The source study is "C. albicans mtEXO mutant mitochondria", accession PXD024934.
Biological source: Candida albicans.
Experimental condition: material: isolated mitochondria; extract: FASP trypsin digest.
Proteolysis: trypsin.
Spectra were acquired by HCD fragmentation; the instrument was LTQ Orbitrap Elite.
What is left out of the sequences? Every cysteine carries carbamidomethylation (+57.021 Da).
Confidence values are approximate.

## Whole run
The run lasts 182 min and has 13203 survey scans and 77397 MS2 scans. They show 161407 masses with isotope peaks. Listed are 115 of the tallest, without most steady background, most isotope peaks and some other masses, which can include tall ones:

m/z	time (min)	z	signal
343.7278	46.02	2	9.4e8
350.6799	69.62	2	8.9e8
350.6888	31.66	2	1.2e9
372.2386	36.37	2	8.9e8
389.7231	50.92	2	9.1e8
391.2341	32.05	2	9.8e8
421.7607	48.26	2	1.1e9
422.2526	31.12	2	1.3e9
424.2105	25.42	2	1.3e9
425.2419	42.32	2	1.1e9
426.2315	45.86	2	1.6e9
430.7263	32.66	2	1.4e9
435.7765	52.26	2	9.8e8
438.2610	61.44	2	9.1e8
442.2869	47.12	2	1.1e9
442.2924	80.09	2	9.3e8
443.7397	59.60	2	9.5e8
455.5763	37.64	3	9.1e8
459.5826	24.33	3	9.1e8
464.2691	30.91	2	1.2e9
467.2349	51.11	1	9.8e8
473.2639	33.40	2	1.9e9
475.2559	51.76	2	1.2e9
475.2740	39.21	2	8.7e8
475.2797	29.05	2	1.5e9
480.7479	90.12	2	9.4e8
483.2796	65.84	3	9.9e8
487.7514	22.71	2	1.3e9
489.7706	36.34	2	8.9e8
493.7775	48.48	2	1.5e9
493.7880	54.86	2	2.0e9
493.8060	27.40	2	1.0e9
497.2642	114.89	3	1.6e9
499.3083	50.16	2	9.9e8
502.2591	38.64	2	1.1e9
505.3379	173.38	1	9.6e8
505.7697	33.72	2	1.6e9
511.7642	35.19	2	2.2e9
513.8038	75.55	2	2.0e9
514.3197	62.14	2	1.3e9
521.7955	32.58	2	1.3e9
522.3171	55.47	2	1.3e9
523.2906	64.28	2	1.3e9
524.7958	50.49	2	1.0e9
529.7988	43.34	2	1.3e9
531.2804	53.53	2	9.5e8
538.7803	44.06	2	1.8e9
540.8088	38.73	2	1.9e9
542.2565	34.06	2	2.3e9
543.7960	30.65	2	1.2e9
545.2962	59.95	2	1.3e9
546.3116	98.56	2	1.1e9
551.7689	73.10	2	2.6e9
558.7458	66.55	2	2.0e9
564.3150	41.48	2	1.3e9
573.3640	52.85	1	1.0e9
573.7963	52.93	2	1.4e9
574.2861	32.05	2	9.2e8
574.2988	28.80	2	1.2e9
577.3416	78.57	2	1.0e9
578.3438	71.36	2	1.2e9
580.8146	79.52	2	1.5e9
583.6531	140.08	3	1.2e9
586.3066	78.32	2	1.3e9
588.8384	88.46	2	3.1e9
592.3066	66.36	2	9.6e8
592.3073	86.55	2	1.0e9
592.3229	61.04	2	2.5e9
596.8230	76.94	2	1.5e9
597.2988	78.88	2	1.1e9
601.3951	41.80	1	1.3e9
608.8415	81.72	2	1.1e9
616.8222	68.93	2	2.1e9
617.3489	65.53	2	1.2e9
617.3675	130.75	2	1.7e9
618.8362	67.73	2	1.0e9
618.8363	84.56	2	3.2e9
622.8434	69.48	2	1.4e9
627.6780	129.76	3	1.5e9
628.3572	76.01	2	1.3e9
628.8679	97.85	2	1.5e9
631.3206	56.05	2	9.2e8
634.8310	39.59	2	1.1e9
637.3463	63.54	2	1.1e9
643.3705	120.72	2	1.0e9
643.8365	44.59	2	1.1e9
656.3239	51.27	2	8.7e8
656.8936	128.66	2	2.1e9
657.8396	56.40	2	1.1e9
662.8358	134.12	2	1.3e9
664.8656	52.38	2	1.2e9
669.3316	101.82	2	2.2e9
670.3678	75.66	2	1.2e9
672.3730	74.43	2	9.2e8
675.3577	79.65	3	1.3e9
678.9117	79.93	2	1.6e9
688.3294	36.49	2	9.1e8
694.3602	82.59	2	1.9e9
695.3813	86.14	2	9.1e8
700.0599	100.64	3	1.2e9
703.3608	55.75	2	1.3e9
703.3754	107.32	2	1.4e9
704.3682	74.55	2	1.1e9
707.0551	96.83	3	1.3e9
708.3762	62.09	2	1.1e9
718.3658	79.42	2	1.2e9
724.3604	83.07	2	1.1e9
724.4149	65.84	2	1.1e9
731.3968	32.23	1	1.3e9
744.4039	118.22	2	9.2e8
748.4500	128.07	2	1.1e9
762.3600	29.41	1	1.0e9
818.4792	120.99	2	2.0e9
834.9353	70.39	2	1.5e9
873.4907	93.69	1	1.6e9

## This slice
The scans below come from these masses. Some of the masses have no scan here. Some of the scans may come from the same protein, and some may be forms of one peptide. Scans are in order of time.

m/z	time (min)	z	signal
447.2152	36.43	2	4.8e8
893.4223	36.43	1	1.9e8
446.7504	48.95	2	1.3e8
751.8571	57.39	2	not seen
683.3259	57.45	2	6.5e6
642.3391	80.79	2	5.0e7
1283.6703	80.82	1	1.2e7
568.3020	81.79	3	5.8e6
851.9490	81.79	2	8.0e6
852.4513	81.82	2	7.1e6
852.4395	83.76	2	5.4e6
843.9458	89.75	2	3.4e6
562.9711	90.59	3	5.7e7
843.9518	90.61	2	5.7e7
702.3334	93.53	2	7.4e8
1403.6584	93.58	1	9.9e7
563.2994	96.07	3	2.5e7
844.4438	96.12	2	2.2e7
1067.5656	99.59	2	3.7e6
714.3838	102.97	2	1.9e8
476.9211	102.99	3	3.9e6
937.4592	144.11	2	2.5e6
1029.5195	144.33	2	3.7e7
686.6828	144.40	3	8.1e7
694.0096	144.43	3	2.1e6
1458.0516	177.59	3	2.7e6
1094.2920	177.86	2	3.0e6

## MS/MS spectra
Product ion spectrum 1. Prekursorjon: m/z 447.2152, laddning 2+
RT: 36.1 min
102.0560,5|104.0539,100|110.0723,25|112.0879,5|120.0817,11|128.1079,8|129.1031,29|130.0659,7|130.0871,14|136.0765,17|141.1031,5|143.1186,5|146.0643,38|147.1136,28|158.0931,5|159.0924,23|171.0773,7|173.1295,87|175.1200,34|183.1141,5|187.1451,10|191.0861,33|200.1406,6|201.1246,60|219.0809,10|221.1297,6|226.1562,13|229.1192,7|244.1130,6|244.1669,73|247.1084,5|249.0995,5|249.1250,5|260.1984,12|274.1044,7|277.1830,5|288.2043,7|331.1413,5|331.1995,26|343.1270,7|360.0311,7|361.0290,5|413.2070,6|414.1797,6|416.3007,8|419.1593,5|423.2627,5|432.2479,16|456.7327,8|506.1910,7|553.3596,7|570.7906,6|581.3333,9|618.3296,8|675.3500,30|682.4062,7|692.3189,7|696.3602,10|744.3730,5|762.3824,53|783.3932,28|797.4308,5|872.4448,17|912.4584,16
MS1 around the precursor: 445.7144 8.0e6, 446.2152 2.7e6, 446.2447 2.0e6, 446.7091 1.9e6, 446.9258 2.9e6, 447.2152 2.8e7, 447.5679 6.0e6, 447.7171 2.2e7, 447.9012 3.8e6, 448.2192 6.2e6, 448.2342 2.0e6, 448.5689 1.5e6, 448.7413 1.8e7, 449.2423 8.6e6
Annotated peaks:
147.11 y1
244.17 y2
331.20 y3
432.25 y4
618.33 y5
675.35 y6
762.38 y7
219.08 b2
129.10 y1-H2O
130.09 y1-NH3
226.16 y2-H2O
744.37 y7-H2O
191.09 a2
331.14 internal SGW
104.05 M immonium
159.09 W immonium
Match: MSGWTSPK - 0.99

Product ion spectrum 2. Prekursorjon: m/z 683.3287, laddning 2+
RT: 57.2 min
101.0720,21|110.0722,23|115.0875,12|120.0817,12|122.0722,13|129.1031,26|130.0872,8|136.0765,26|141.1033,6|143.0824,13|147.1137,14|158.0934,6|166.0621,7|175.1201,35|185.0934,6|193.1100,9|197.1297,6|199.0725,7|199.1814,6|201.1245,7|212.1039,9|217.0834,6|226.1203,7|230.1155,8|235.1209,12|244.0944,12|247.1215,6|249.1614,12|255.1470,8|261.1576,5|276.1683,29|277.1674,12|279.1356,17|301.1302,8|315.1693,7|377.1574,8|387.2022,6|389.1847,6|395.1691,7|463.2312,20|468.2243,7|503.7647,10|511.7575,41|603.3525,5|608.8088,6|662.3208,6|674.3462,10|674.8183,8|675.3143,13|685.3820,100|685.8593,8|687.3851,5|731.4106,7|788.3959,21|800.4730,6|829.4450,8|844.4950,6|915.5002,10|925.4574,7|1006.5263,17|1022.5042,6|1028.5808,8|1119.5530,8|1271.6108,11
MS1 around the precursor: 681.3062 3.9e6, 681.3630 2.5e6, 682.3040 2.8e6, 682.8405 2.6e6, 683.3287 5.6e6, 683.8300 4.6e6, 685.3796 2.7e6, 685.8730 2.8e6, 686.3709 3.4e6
Annotated peaks:
175.12 y1
674.35 y5
788.40 y6
925.46 y7
463.23 y7++
1022.50 y8
511.76 y8++
158.09 y1-NH3
201.12 a2
674.82 p-NH3++
101.07 Q immonium
110.07 H immonium
Match: LDDPHNQEIER - 0.99

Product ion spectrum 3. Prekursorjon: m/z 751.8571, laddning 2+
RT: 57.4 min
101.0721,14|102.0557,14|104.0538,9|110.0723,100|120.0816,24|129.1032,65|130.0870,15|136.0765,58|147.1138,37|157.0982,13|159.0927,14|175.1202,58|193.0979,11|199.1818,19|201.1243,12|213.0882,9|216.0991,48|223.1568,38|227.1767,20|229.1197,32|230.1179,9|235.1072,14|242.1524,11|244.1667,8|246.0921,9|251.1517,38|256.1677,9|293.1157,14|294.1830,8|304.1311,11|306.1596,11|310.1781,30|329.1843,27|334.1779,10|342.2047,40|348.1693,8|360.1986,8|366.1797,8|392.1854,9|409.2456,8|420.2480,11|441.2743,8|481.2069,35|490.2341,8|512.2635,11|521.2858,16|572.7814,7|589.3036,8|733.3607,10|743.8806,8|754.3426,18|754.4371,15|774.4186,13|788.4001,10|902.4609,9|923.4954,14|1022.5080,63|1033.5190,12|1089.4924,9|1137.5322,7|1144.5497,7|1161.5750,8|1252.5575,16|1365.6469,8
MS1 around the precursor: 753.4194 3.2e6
Against scan 2, the neutral mass is about 137.06 Da heavier. The peaks in common include that scan's y1, y6 and y8.
Annotated peaks:
175.12 y1
788.40 y6
1022.51 y8
1137.53 y9
1252.56 y10
1365.65 y11
251.15 b2
366.18 b3
481.21 b4
348.17 b3-H2O
223.16 a2
101.07 Q immonium
102.06 E immonium
110.07 H immonium
Match: HLDDPHNQEIER - 0.99

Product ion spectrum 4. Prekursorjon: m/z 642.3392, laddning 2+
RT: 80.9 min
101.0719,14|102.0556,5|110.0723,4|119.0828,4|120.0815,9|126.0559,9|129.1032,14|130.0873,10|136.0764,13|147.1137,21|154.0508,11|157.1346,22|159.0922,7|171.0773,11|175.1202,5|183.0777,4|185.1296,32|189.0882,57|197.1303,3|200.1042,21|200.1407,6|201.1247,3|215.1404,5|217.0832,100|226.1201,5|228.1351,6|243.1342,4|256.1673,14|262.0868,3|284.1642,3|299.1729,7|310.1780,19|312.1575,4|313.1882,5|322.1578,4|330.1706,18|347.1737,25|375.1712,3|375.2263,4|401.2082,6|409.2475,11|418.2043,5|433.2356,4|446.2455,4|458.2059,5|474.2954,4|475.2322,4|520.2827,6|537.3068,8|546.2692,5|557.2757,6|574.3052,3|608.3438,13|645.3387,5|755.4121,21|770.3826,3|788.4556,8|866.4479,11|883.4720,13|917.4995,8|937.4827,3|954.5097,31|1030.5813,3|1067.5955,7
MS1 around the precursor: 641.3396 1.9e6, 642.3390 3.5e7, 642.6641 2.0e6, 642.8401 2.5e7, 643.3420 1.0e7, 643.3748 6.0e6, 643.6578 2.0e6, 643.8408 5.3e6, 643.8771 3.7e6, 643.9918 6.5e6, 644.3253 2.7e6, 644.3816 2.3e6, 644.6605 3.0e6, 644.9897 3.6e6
Annotated peaks:
147.11 y1
310.18 y2
409.25 y3
537.31 y4
608.34 y5
755.41 y6
883.47 y7
954.51 y8
1067.60 y9
217.08 b2
330.17 b3
401.21 b4
129.10 y1-H2O
130.09 y1-NH3
520.28 y4-NH3
866.45 y7-NH3
937.48 y8-NH3
312.16 b3-H2O
189.09 a2
157.13 internal IA-CO
185.13 internal IA
200.10 internal AQ
200.14 internal QV-CO
215.14 internal EI-CO
228.14 internal QV
243.13 internal EI
299.17 internal AQV
313.19 internal IAQ
347.17 internal AQF
446.25 internal FAQV
475.23 internal QFAQ
101.07 Q immonium
102.06 E immonium
120.08 F immonium
136.08 Y immonium
Match: SEIAQFAQVYK - 0.99

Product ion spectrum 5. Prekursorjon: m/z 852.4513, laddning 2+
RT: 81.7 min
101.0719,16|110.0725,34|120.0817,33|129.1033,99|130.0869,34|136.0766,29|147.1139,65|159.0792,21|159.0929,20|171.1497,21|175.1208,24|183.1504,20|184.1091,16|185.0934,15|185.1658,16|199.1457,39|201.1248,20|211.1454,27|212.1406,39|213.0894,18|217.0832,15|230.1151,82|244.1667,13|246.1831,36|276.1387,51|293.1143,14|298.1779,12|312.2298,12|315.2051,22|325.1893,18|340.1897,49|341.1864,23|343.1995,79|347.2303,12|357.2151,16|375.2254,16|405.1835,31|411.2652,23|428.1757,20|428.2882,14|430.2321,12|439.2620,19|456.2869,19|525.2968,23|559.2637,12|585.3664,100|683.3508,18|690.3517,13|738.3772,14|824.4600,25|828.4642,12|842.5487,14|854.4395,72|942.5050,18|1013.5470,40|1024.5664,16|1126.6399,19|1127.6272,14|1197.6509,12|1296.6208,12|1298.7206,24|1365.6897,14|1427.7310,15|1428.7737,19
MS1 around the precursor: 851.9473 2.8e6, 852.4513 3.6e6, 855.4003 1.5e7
Annotated peaks:
147.11 y1
246.18 y2
375.23 y3
585.37 y5
828.46 y7
942.51 y8
1013.55 y9
1126.64 y10
1197.65 y11
1298.72 y12
276.14 b2
405.18 b3
690.35 b6
129.10 y1-H2O
130.09 y1-NH3
357.22 y3-H2O
212.14 b2-CH4SO
341.19 b3-CH4SO
559.26 b5-H2O
340.19 internal PLE
430.23 internal KETA
159.09 W immonium
Match: M(ox)KETAIANGWPLEVK as its M+1 isotope - 0.99

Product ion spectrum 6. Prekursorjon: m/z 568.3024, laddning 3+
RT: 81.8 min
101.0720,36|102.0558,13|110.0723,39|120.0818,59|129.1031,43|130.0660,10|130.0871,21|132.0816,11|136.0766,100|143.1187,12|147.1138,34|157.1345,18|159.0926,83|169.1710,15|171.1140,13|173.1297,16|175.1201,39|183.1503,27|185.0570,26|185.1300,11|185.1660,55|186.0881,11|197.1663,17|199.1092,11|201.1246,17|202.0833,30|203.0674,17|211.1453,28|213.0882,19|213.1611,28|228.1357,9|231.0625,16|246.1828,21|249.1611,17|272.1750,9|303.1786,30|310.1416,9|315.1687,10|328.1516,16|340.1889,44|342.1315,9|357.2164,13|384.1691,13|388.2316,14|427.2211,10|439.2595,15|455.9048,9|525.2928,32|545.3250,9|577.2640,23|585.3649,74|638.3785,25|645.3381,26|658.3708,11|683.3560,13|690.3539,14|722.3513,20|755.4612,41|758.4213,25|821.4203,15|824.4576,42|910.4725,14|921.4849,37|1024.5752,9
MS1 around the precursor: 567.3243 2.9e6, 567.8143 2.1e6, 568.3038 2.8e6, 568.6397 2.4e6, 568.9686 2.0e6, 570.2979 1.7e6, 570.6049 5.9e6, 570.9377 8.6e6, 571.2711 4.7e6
Annotated peaks:
147.11 y1
246.18 y2
585.36 y5
577.26 b5
690.35 b6
129.10 y1-H2O
130.09 y1-NH3
357.22 y3-H2O
102.06 E immonium
159.09 W immonium
Match: M(ox)KETAIANGWPLEVK - 0.90

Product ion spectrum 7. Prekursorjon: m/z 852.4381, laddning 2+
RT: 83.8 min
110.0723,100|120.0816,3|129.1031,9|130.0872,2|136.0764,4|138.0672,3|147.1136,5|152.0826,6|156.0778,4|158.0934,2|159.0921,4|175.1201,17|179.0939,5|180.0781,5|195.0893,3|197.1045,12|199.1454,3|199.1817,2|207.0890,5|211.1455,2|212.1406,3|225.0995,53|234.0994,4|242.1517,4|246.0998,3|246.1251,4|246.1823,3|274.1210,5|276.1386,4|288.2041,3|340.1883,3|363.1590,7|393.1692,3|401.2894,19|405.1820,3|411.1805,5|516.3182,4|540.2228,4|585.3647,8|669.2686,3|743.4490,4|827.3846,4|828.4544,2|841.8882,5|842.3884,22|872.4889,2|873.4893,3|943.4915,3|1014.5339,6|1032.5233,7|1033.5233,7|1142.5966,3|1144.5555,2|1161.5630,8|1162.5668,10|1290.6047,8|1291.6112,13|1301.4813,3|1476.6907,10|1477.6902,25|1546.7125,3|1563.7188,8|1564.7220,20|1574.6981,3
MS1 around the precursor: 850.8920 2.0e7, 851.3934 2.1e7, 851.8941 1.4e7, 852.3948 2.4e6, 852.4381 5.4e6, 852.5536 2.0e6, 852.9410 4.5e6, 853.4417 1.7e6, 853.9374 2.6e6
Relative to scan 6, the neutral mass is about 0.98 Da heavier. The peaks in common include scan 6's y1, y2 and y5.
Annotated peaks:
147.11 y1
246.18 y2
585.36 y5
943.49 y8
1014.53 y9
276.14 b2
405.18 b3
129.10 y1-H2O
130.09 y1-NH3
212.14 b2-CH4SO
159.09 W immonium
Match: M(ox)KETAIAN(deam)GWPLEVK - 0.85

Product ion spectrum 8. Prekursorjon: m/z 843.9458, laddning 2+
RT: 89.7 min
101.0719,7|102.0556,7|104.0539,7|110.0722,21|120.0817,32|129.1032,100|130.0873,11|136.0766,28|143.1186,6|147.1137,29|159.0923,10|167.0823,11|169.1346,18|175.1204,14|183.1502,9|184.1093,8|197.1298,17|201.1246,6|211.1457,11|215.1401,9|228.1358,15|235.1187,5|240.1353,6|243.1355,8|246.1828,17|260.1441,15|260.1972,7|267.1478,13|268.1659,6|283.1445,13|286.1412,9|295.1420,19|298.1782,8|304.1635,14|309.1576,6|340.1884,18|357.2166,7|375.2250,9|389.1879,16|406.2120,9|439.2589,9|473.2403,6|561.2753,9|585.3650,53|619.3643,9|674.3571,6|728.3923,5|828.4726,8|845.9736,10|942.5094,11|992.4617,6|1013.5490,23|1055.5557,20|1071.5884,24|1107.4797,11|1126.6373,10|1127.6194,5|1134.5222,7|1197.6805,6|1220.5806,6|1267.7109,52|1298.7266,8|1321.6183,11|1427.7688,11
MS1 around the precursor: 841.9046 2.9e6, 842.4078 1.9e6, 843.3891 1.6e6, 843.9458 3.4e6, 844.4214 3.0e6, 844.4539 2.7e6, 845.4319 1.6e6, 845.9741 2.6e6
Relative to scan 6, this peptide measures about 16.01 Da lighter. Recurring here: that scan's y1, y2 and y5. Shifted by that mass: that scan's b6 to 674.36.
Annotated peaks:
147.11 y1
246.18 y2
375.23 y3
585.37 y5
828.47 y7
942.51 y8
1013.55 y9
1126.64 y10
1197.68 y11
1298.73 y12
1427.77 y13
260.14 b2
389.19 b3
561.28 b5
674.36 b6
129.10 y1-H2O
130.09 y1-NH3
357.22 y3-H2O
340.19 internal PLE
439.26 internal PLEV
102.06 E immonium
104.05 M immonium
159.09 W immonium
Match: MKETAIANGWPLEVK - 0.90

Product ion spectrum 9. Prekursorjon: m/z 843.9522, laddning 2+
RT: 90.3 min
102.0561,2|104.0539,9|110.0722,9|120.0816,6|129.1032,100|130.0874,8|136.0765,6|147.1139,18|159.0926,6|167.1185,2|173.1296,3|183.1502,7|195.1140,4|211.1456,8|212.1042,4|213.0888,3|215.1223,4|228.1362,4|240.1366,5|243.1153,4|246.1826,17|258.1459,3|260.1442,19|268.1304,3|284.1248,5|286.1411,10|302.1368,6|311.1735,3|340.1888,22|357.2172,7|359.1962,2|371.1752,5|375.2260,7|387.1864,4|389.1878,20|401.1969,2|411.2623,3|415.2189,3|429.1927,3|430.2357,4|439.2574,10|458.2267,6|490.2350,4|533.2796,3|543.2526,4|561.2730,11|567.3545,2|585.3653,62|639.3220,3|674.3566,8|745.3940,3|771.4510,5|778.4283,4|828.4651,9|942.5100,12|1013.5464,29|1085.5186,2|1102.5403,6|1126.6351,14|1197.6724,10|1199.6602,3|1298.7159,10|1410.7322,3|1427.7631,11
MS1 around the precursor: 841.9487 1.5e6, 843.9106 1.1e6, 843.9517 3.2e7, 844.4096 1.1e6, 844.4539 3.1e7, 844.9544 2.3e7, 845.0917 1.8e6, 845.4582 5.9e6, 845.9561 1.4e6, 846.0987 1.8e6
The same precursor as scan 8. The peaks in common include scan 8's y5, y7, y8, y9, y10, y11, y12 and y13.
Annotated peaks:
147.11 y1
246.18 y2
375.23 y3
585.37 y5
771.45 y6
828.47 y7
942.51 y8
1013.55 y9
1126.64 y10
1197.67 y11
1298.72 y12
1427.76 y13
778.43 y14++
260.14 b2
389.19 b3
490.24 b4
561.27 b5
674.36 b6
745.39 b7
1102.54 b10
129.10 y1-H2O
130.09 y1-NH3
357.22 y3-H2O
567.35 y5-H2O
1410.73 y13-NH3
243.12 b2-NH3
371.18 b3-H2O
1085.52 b10-NH3
533.28 a5
183.15 internal PL-CO
211.15 internal PL
240.14 internal KE-H2O
258.15 internal KE
284.12 internal ETA-H2O
302.14 internal ETA
340.19 internal PLE
359.20 internal KET
415.22 internal ETAI
429.19 internal ANGW
439.26 internal PLEV
102.06 E immonium
104.05 M immonium
159.09 W immonium
Match: MKETAIANGWPLEVK - 0.99

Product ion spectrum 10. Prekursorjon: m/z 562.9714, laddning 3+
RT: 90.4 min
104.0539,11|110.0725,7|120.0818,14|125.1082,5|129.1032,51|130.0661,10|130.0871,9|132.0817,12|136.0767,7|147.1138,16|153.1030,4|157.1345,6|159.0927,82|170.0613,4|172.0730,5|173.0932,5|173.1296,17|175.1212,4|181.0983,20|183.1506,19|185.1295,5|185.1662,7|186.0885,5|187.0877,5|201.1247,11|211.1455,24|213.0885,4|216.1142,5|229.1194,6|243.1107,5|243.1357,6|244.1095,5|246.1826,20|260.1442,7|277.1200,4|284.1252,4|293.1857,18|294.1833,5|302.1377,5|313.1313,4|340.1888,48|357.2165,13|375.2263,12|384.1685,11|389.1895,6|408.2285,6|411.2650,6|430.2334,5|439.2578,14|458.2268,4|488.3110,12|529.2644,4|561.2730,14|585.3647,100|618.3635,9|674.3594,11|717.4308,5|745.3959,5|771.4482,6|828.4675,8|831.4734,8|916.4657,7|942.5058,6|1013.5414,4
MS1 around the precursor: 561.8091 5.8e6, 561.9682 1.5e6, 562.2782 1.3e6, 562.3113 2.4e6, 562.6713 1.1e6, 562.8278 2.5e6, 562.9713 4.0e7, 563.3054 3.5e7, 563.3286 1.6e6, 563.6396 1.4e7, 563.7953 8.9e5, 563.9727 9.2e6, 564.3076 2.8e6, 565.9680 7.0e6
The same neutral mass as scan 9, in a different charge state and at about the same time. Recurring here: scan 9's y1, y2, y3, y5, y6, y7, y8 and y9.
Annotated peaks:
147.11 y1
246.18 y2
375.23 y3
488.31 y4
585.36 y5
293.19 y5++
771.45 y6
828.47 y7
942.51 y8
1013.54 y9
260.14 b2
389.19 b3
561.27 b5
674.36 b6
745.40 b7
916.47 b9
129.10 y1-H2O
130.09 y1-NH3
357.22 y3-H2O
157.13 internal AI-CO
172.07 internal NG
173.09 internal TA
183.15 internal PL-CO
185.13 internal AI
186.09 internal AN
201.12 internal EV-CO
211.15 internal PL
216.11 internal GW-CO
229.12 internal EV
243.11 internal ANG
243.14 internal LE
244.11 internal GW
284.13 internal ETA-H2O
302.14 internal ETA
340.19 internal PLE
430.23 internal KETA
439.26 internal PLEV
104.05 M immonium
159.09 W immonium
Match: MKETAIANGWPLEVK - 0.99

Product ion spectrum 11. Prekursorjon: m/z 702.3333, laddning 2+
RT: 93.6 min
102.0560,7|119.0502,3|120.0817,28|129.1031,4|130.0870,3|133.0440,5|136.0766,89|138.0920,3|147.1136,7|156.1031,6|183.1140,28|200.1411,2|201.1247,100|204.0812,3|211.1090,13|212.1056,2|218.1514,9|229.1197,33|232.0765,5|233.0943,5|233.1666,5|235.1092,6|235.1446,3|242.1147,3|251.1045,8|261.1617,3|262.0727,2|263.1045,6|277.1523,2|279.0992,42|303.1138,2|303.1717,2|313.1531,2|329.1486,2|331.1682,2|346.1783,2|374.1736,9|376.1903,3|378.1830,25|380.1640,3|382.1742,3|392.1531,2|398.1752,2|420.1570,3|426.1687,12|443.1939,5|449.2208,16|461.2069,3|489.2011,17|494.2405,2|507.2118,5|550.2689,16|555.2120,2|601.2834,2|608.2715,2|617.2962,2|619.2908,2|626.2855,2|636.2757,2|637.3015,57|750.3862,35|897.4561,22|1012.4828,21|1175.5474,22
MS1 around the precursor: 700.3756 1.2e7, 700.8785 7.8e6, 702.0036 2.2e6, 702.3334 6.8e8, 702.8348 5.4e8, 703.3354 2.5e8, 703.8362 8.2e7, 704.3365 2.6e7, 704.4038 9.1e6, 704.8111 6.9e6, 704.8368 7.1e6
Annotated peaks:
147.11 y1
218.15 y2
378.18 y3
449.22 y4
550.27 y5
637.30 y6
750.39 y7
897.46 y8
1012.48 y9
1175.55 y10
229.12 b2
507.21 b4
129.10 y1-H2O
130.09 y1-NH3
200.14 y2-H2O
619.29 y6-H2O
211.11 b2-H2O
374.17 b3-H2O
489.20 b4-H2O
636.28 b5-H2O
102.06 a1
201.12 a2
204.08 internal AC-CO
232.08 internal AC
233.17 internal FL-CO
235.11 internal DF-CO
251.10 internal YD-CO
261.16 internal FL
263.10 internal DF
279.10 internal YD
303.11 internal ACA
376.19 internal DFL
420.16 internal STAC
426.17 internal YDF
120.08 F immonium
133.04 C(cam) immonium
136.08 Y immonium
Match: EVYDFLSTACAK - 0.99

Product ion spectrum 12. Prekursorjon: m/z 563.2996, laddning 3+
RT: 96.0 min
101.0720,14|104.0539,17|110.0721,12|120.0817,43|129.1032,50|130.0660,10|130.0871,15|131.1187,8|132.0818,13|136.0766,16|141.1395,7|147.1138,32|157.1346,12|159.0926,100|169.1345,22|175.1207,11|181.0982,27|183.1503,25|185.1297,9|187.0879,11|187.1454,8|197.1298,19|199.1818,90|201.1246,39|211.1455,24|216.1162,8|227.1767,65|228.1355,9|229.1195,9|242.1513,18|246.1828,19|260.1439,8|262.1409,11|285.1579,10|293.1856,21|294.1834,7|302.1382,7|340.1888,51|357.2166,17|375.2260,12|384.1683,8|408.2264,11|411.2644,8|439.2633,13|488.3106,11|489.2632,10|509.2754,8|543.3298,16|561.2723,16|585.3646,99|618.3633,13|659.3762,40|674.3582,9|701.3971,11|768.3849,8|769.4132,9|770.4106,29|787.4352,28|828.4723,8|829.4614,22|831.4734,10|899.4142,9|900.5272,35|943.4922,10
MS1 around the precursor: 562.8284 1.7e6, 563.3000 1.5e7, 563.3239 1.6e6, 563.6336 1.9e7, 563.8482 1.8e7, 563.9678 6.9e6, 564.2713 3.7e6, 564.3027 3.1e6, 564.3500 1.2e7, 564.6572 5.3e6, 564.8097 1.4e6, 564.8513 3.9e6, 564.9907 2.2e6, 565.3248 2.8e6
Compared with scan 10, this peptide measures about 0.98 Da heavier. The peaks in common include that scan's b6, y1, y2, y3, y4, y5, y5++ and y7. Moved by the same mass: scan 10's y8 to 943.49.
Annotated peaks:
147.11 y1
246.18 y2
375.23 y3
488.31 y4
585.36 y5
293.19 y5++
828.47 y7
943.49 y8
260.14 b2
561.27 b5
674.36 b6
129.10 y1-H2O
130.09 y1-NH3
357.22 y3-H2O
770.41 y14-NH3++
302.14 internal ETA
340.19 internal PLE
104.05 M immonium
159.09 W immonium
Match: MKETAIAN(deam)GWPLEVK - 0.95

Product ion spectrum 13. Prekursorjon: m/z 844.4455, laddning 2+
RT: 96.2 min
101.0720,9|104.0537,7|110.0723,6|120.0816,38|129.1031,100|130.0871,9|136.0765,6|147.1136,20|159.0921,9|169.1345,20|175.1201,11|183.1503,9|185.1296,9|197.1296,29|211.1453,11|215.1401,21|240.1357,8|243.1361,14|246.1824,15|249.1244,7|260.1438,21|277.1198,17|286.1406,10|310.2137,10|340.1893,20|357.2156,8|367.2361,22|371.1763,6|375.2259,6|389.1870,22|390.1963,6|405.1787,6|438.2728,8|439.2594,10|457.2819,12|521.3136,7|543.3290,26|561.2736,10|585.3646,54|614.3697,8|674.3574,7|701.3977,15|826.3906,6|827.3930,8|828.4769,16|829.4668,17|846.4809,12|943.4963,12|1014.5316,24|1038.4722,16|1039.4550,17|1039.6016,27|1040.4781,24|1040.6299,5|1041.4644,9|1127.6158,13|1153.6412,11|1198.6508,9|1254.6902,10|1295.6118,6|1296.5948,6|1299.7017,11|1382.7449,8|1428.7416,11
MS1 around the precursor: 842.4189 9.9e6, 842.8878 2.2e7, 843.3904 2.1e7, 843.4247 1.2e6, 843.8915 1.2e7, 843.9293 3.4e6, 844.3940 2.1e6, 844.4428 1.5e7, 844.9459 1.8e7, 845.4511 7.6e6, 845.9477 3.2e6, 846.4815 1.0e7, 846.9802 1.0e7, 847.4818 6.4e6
The same neutral mass as scan 12, in a different charge state and at about the same time. Shared peaks include scan 12's b2, b5, b6, y1, y2, y3, y5 and y8.
Annotated peaks:
147.11 y1
246.18 y2
375.23 y3
585.36 y5
943.50 y8
1014.53 y9
1127.62 y10
1198.65 y11
1299.70 y12
1428.74 y13
260.14 b2
389.19 b3
561.27 b5
674.36 b6
129.10 y1-H2O
130.09 y1-NH3
357.22 y3-H2O
371.18 b3-H2O
340.19 internal PLE
439.26 internal PLEV
104.05 M immonium
159.09 W immonium
Match: MKETAIAN(deam)GWPLEVK - 0.98

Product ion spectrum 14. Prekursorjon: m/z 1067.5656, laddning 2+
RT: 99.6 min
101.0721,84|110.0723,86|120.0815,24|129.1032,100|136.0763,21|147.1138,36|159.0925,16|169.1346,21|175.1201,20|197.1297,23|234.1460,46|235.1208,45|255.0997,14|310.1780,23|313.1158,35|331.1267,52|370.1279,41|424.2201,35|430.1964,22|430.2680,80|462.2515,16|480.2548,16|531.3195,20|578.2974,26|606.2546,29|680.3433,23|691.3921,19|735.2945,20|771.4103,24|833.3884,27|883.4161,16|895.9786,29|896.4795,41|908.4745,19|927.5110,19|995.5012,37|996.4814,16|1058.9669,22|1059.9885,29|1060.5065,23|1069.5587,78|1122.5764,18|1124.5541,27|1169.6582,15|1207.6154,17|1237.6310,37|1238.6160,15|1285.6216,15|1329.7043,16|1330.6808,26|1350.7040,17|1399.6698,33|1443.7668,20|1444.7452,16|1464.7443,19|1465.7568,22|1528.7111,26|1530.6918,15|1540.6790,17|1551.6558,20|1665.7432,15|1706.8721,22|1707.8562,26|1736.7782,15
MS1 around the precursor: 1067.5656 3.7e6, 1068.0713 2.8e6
Annotated peaks:
147.11 y1
234.15 y2
430.27 y4
531.32 y5
927.51 y9
1329.70 y13
1443.77 y14
895.98 y17++
578.30 b5
1207.62 b11
129.10 y1-H2O
197.13 b2-H2O
462.25 internal PHIN
110.07 H immonium
120.08 F immonium
896.48 y17++ isotope
Match: TLEPHINGPFTPDLATPVSK - 0.90

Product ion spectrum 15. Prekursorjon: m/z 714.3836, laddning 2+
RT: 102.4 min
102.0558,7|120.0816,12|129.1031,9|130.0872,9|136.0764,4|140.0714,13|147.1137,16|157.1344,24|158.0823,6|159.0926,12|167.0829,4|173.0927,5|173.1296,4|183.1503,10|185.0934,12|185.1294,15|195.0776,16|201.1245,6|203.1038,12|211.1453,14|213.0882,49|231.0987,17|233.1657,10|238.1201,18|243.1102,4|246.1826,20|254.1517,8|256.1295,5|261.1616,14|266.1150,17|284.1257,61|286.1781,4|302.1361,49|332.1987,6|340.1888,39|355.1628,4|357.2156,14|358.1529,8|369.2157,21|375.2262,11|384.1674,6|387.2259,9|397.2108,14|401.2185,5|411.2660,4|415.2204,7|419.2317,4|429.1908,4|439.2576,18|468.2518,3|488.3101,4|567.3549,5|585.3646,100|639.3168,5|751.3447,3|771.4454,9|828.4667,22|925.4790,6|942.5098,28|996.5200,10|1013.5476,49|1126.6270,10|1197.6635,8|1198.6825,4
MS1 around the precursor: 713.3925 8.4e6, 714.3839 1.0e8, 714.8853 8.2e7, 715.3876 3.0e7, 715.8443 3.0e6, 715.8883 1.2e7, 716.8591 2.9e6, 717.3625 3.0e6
Relative to scan 8, the neutral mass is about 259.12 Da lighter. Shared peaks include scan 8's y2, y3, y5, y7, y8, y9, y10 and y11.
Annotated peaks:
147.11 y1
246.18 y2
375.23 y3
488.31 y4
585.36 y5
771.45 y6
828.47 y7
942.51 y8
1013.55 y9
1126.63 y10
1197.66 y11
231.10 b2
302.14 b3
415.22 b4
129.10 y1-H2O
130.09 y1-NH3
357.22 y3-H2O
567.35 y5-H2O
925.48 y8-NH3
996.52 y9-NH3
213.09 b2-H2O
284.13 b3-H2O
397.21 b4-H2O
468.25 b5-H2O
639.32 b7-H2O
102.06 a1
203.10 a2
387.23 a4
157.13 internal AI-CO
173.09 internal TA
183.15 internal PL-CO
185.13 internal AI
211.15 internal PL
243.11 internal ANG
286.18 internal TAI
340.19 internal PLE
358.15 internal NGW
429.19 internal ANGW
439.26 internal PLEV
159.09 W immonium
Match: ETAIANGWPLEVK - 0.99

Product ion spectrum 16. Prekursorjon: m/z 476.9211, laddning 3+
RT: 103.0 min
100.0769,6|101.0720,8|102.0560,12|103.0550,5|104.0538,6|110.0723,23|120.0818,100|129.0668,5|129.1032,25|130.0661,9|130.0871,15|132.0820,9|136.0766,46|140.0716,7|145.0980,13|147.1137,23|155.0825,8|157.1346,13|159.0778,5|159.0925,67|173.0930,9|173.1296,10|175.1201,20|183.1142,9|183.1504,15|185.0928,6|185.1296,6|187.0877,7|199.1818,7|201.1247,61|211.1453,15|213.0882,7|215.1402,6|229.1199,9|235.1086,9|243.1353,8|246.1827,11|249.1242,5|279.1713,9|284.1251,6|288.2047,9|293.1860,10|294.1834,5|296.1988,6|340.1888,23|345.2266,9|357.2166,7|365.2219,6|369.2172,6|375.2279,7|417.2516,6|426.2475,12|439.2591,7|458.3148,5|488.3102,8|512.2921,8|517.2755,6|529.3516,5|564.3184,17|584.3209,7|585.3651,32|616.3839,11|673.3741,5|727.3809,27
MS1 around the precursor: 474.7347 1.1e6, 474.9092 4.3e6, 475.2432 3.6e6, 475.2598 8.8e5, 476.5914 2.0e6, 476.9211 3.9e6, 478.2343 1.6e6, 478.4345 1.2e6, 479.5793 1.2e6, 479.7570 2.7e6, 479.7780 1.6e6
Compared with scan 15, this peptide measures about 0.99 Da heavier. Shared peaks include scan 15's y1, y2, y3, y4 and y5.
Annotated peaks:
147.11 y1
246.18 y2
375.23 y3
488.31 y4
585.37 y5
293.19 y5++
564.32 y10++
129.10 y1-H2O
130.09 y1-NH3
357.22 y3-H2O
213.09 b2-H2O
284.13 b3-H2O
102.06 a1
340.19 internal PLE
439.26 internal PLEV
159.09 W immonium
Match: ETAIAN(deam)GWPLEVK - 0.80

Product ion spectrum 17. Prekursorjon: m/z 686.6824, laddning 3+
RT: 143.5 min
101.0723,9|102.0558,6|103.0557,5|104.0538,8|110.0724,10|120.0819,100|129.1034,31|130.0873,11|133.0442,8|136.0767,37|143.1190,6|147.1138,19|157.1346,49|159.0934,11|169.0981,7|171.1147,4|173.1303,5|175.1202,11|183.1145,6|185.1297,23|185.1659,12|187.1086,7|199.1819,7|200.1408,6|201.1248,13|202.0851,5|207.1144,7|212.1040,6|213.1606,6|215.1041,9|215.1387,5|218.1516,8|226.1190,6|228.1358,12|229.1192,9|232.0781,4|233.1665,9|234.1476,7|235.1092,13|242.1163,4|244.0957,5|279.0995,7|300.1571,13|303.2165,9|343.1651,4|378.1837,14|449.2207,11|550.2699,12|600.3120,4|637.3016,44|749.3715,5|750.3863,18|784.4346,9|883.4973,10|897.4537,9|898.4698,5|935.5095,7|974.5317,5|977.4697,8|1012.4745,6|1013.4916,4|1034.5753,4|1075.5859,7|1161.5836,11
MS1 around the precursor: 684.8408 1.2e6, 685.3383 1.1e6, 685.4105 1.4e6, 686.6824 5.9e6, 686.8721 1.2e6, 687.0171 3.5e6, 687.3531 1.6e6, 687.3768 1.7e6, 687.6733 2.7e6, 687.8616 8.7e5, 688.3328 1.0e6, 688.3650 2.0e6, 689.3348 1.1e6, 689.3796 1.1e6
Compared with scan 11, this peptide measures about 654.37 Da heavier. The peaks in common include scan 11's y2, y3, y4, y5, y6, y7, y8 and y9. Moved by the same mass: scan 11's b2 to 883.50 (b8 here), b4 to 1161.58 (b10 here).
Annotated peaks:
147.11 y1
218.15 y2
378.18 y3
449.22 y4
550.27 y5
637.30 y6
750.39 y7
897.45 y8
1012.47 y9
185.13 b2
300.16 b3
883.50 b8
1161.58 b10
129.10 y1-H2O
130.09 y1-NH3
200.14 y2-H2O
201.12 y2-NH3
157.13 a2
228.14 internal LN
229.12 internal ID
232.08 internal AC
279.10 internal YD
343.17 internal DLN
102.06 E immonium
120.08 F immonium
133.04 C(cam) immonium
136.08 Y immonium
Match: AIDLNKEVYDFLSTACAK - 0.99

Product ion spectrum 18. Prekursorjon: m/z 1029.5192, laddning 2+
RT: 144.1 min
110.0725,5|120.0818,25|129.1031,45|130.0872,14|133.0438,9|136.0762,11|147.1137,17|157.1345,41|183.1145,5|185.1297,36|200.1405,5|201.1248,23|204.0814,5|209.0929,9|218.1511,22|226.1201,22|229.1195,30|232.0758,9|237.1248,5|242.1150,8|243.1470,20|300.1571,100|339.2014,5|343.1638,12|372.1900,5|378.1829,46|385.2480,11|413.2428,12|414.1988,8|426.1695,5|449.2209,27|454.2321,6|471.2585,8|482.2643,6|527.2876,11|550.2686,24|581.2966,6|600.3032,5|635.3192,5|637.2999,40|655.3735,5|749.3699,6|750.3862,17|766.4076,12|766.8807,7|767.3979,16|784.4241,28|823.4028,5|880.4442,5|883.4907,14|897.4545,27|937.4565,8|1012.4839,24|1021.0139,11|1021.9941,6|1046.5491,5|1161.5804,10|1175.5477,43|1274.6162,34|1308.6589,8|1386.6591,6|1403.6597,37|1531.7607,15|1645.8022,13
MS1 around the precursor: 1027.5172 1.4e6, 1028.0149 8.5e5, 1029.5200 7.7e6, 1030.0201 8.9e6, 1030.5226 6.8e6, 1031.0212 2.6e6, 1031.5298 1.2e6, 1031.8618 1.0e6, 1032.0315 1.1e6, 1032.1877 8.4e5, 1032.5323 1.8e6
The same neutral mass as scan 17, at another charge. Recurring here: scan 17's y2, y3, y4, y5, y6, y7, y8 and y9.
Annotated peaks:
147.11 y1
218.15 y2
378.18 y3
449.22 y4
550.27 y5
637.30 y6
750.39 y7
897.45 y8
1012.48 y9
1175.55 y10
1274.62 y11
1403.66 y12
1531.76 y13
1645.80 y14
823.40 y14++
937.46 y16++
185.13 b2
300.16 b3
413.24 b4
527.29 b5
784.42 b7
883.49 b8
1046.55 b9
1161.58 b10
581.30 b10++
1308.66 b11
129.10 y1-H2O
130.09 y1-NH3
200.14 y2-H2O
201.12 y2-NH3
766.41 b7-H2O
767.40 b7-NH3
157.13 a2
385.25 a4
1021.01 p-NH3++
204.08 internal AC-CO
229.12 internal ID
232.08 internal AC
243.15 internal NK
343.16 internal DLN
372.19 internal NKE
426.17 internal YDF
471.26 internal DLNK
120.08 F immonium
133.04 C(cam) immonium
136.08 Y immonium
Match: AIDLNKEVYDFLSTACAK - 0.99

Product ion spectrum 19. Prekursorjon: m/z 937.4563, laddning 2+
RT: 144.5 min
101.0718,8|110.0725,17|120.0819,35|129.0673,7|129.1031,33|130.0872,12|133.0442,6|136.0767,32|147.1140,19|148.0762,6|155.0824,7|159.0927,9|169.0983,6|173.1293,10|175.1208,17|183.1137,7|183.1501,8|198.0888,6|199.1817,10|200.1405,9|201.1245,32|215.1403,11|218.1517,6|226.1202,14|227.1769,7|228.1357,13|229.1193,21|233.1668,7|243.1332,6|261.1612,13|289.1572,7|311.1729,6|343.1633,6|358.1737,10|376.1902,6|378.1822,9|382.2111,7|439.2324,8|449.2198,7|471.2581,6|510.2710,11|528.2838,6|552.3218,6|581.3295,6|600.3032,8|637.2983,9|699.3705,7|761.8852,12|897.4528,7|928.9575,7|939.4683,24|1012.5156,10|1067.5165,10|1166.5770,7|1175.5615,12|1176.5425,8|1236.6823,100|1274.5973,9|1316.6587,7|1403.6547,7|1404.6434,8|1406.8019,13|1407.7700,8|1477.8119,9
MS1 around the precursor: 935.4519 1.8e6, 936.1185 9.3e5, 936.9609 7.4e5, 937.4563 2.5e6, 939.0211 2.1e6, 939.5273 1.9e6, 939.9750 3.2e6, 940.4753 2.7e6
Relative to scan 18, the neutral mass is about 184.13 Da lighter. The peaks in common include that scan's y1, y2, y3, y4, y6, y8 and y12. Moved by the same mass: scan 18's b4 to 229.12 (b2 here), b5 to 343.16 (b3 here), b7 to 600.30 (b5 here), b8 to 699.37 (b6 here).
Annotated peaks:
147.11 y1
218.15 y2
378.18 y3
449.22 y4
637.30 y6
897.45 y8
1403.65 y12
229.12 b2
343.16 b3
471.26 b4
600.30 b5
699.37 b6
129.10 y1-H2O
130.09 y1-NH3
200.14 y2-H2O
201.12 a2
376.19 internal DFL
120.08 F immonium
133.04 C(cam) immonium
136.08 Y immonium
Match: DLNKEVYDFLSTACAK - 0.99

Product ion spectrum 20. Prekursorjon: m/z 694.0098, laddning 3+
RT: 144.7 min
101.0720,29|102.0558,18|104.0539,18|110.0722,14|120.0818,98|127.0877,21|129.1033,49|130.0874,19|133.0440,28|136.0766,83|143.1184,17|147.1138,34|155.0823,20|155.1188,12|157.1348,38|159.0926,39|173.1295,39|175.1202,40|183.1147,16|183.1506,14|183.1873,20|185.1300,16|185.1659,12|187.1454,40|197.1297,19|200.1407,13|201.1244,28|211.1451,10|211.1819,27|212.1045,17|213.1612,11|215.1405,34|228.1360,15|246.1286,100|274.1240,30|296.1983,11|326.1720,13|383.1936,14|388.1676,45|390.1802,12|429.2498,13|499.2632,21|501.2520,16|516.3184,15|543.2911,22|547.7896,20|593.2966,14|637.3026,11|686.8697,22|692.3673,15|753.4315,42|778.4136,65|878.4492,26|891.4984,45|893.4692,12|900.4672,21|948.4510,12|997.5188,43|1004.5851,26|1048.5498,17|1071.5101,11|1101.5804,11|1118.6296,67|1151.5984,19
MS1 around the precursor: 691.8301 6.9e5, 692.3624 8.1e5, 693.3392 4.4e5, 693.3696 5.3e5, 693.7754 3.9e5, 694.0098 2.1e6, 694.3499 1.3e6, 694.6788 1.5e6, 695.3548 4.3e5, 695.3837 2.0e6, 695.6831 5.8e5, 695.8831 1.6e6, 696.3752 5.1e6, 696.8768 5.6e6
Annotated peaks: none
Match: unidentified

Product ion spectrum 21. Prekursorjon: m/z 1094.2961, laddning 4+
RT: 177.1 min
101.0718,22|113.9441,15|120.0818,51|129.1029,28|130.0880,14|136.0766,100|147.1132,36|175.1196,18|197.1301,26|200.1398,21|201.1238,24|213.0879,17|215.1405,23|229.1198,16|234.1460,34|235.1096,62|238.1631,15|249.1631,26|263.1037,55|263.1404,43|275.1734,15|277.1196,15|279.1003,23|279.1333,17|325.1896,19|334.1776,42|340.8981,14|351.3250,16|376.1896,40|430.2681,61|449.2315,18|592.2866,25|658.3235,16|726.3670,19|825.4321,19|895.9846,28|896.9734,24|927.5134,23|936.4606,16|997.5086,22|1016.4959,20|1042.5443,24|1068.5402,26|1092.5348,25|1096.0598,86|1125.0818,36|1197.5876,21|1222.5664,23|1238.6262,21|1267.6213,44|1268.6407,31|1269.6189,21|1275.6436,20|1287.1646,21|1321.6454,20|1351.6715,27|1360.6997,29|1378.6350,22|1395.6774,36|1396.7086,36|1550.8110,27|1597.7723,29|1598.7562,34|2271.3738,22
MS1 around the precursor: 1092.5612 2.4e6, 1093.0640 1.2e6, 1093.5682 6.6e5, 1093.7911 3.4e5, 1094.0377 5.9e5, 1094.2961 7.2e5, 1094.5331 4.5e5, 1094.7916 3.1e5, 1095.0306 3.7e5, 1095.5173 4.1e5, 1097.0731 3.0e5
Annotated peaks:
147.11 y1
234.15 y2
430.27 y4
927.51 y9
895.98 y17++
263.10 b2
376.19 b3
1598.76 b29++
129.10 y1-H2O
130.09 y1-NH3
235.11 a2
101.07 Q immonium
120.08 F immonium
136.08 Y immonium
Match: DFLSADEGAEYDQVIEIDLNTLEPHINGPFTPDLATPVSK as its M+3 isotope - 0.45 / DFLSADEGAEYDQVIEIDLN(deam)TLEPHINGPFTPDLATPVSK as its M+2 isotope - 0.10
Either deamidation, or the instrument picked a heavier isotope.

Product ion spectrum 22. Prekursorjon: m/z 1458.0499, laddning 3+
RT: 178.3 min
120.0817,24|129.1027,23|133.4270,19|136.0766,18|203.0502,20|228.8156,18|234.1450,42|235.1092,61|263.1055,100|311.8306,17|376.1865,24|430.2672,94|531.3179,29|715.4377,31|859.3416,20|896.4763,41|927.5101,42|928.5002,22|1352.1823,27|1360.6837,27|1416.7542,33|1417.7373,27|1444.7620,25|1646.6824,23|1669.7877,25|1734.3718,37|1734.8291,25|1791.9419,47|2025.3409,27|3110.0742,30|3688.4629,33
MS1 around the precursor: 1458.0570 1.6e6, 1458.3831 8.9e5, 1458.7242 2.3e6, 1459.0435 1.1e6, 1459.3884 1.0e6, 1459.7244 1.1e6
Relative to scan 14, the neutral mass is about 2238.01 Da heavier. Recurring here: that scan's y2, y4, y5 and y9.
Annotated peaks:
234.15 y2
430.27 y4
531.32 y5
715.44 y7
927.51 y9
1444.76 y14
1791.94 y17
896.48 y17++
1416.75 y26++
263.11 b2
376.19 b3
129.10 y1-H2O
235.11 a2
120.08 F immonium
136.08 Y immonium
Match: DFLSADEGAEYDQVIEIDLNTLEPHIN(deam)GPFTPDLATPVSK - 0.60

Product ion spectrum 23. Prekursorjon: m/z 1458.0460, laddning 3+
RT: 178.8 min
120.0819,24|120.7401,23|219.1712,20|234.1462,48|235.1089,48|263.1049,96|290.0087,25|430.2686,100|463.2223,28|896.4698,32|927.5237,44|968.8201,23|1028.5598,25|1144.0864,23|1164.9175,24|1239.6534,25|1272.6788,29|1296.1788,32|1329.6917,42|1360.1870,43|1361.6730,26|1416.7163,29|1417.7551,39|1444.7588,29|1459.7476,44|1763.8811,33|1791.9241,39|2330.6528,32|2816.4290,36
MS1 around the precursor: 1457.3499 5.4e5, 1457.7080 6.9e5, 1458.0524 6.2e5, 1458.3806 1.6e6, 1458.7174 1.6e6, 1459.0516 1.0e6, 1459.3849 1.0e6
Compared with scan 14, the neutral mass is about 2238.00 Da heavier. The peaks in common include scan 14's y2, y4, y9 and y13.
Annotated peaks:
234.15 y2
430.27 y4
927.52 y9
1028.56 y10
1272.68 y12
1329.69 y13
1444.76 y14
1791.92 y17
896.47 y17++
1360.19 y25++
1416.72 y26++
263.10 b2
463.22 b4
235.11 a2
120.08 F immonium
Match: DFLSADEGAEYDQVIEIDLNTLEPHIN(deam)GPFTPDLATPVSK - 0.90

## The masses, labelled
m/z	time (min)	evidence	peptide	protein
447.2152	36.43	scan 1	MSGWTSPK	ACO1
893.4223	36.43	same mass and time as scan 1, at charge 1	MSGWTSPK	ACO1
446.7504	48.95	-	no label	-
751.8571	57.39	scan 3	HLDDPHNQEIER	ACO1
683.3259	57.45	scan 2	LDDPHNQEIER	ACO1
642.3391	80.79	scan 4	SEIAQFAQVYK	ACO1
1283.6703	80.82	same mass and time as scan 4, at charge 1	SEIAQFAQVYK	ACO1
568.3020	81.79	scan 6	M(ox)KETAIANGWPLEVK	ACO1
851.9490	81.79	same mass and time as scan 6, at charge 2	M(ox)KETAIANGWPLEVK	ACO1
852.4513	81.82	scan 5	M(ox)KETAIANGWPLEVK as its M+1 isotope	ACO1
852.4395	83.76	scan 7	M(ox)KETAIAN(deam)GWPLEVK	ACO1
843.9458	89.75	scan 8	MKETAIANGWPLEVK	ACO1
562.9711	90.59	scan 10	MKETAIANGWPLEVK	ACO1
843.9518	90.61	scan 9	MKETAIANGWPLEVK	ACO1
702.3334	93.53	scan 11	EVYDFLSTACAK	ACO1
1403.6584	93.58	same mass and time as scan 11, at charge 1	EVYDFLSTACAK	ACO1
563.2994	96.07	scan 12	MKETAIAN(deam)GWPLEVK	ACO1
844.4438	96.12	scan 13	MKETAIAN(deam)GWPLEVK	ACO1
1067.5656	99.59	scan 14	TLEPHINGPFTPDLATPVSK	ACO1
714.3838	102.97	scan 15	ETAIANGWPLEVK	ACO1
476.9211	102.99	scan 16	ETAIAN(deam)GWPLEVK (uncertain)	ACO1, if the peptide is right
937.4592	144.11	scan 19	DLNKEVYDFLSTACAK	ACO1
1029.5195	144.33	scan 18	AIDLNKEVYDFLSTACAK	ACO1
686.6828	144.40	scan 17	AIDLNKEVYDFLSTACAK	ACO1
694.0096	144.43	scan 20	no label	-
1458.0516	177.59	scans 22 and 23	DFLSADEGAEYDQVIEIDLNTLEPHIN(deam)GPFTPDLATPVSK	ACO1
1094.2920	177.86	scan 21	DFLSADEGAEYDQVIEIDLNTLEPHINGPFTPDLATPVSK as its M+3 isotope (only a guess)	ACO1, if the peptide is right

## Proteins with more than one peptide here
- Scans 1, 2, 3, 4, 5, 6, 7, 8, 9, 10, 11, 12, 13, 14, 15, 17, 18, 19 and 23: 11 peptides of Aconitate hydratase, mitochondrial (ACO1, P82611). These scans cover residues 70-81, 140-157, 235-242, 310-320 and 322-376 of its 777 residues. Scans 16, 21 and 22 may belong here too.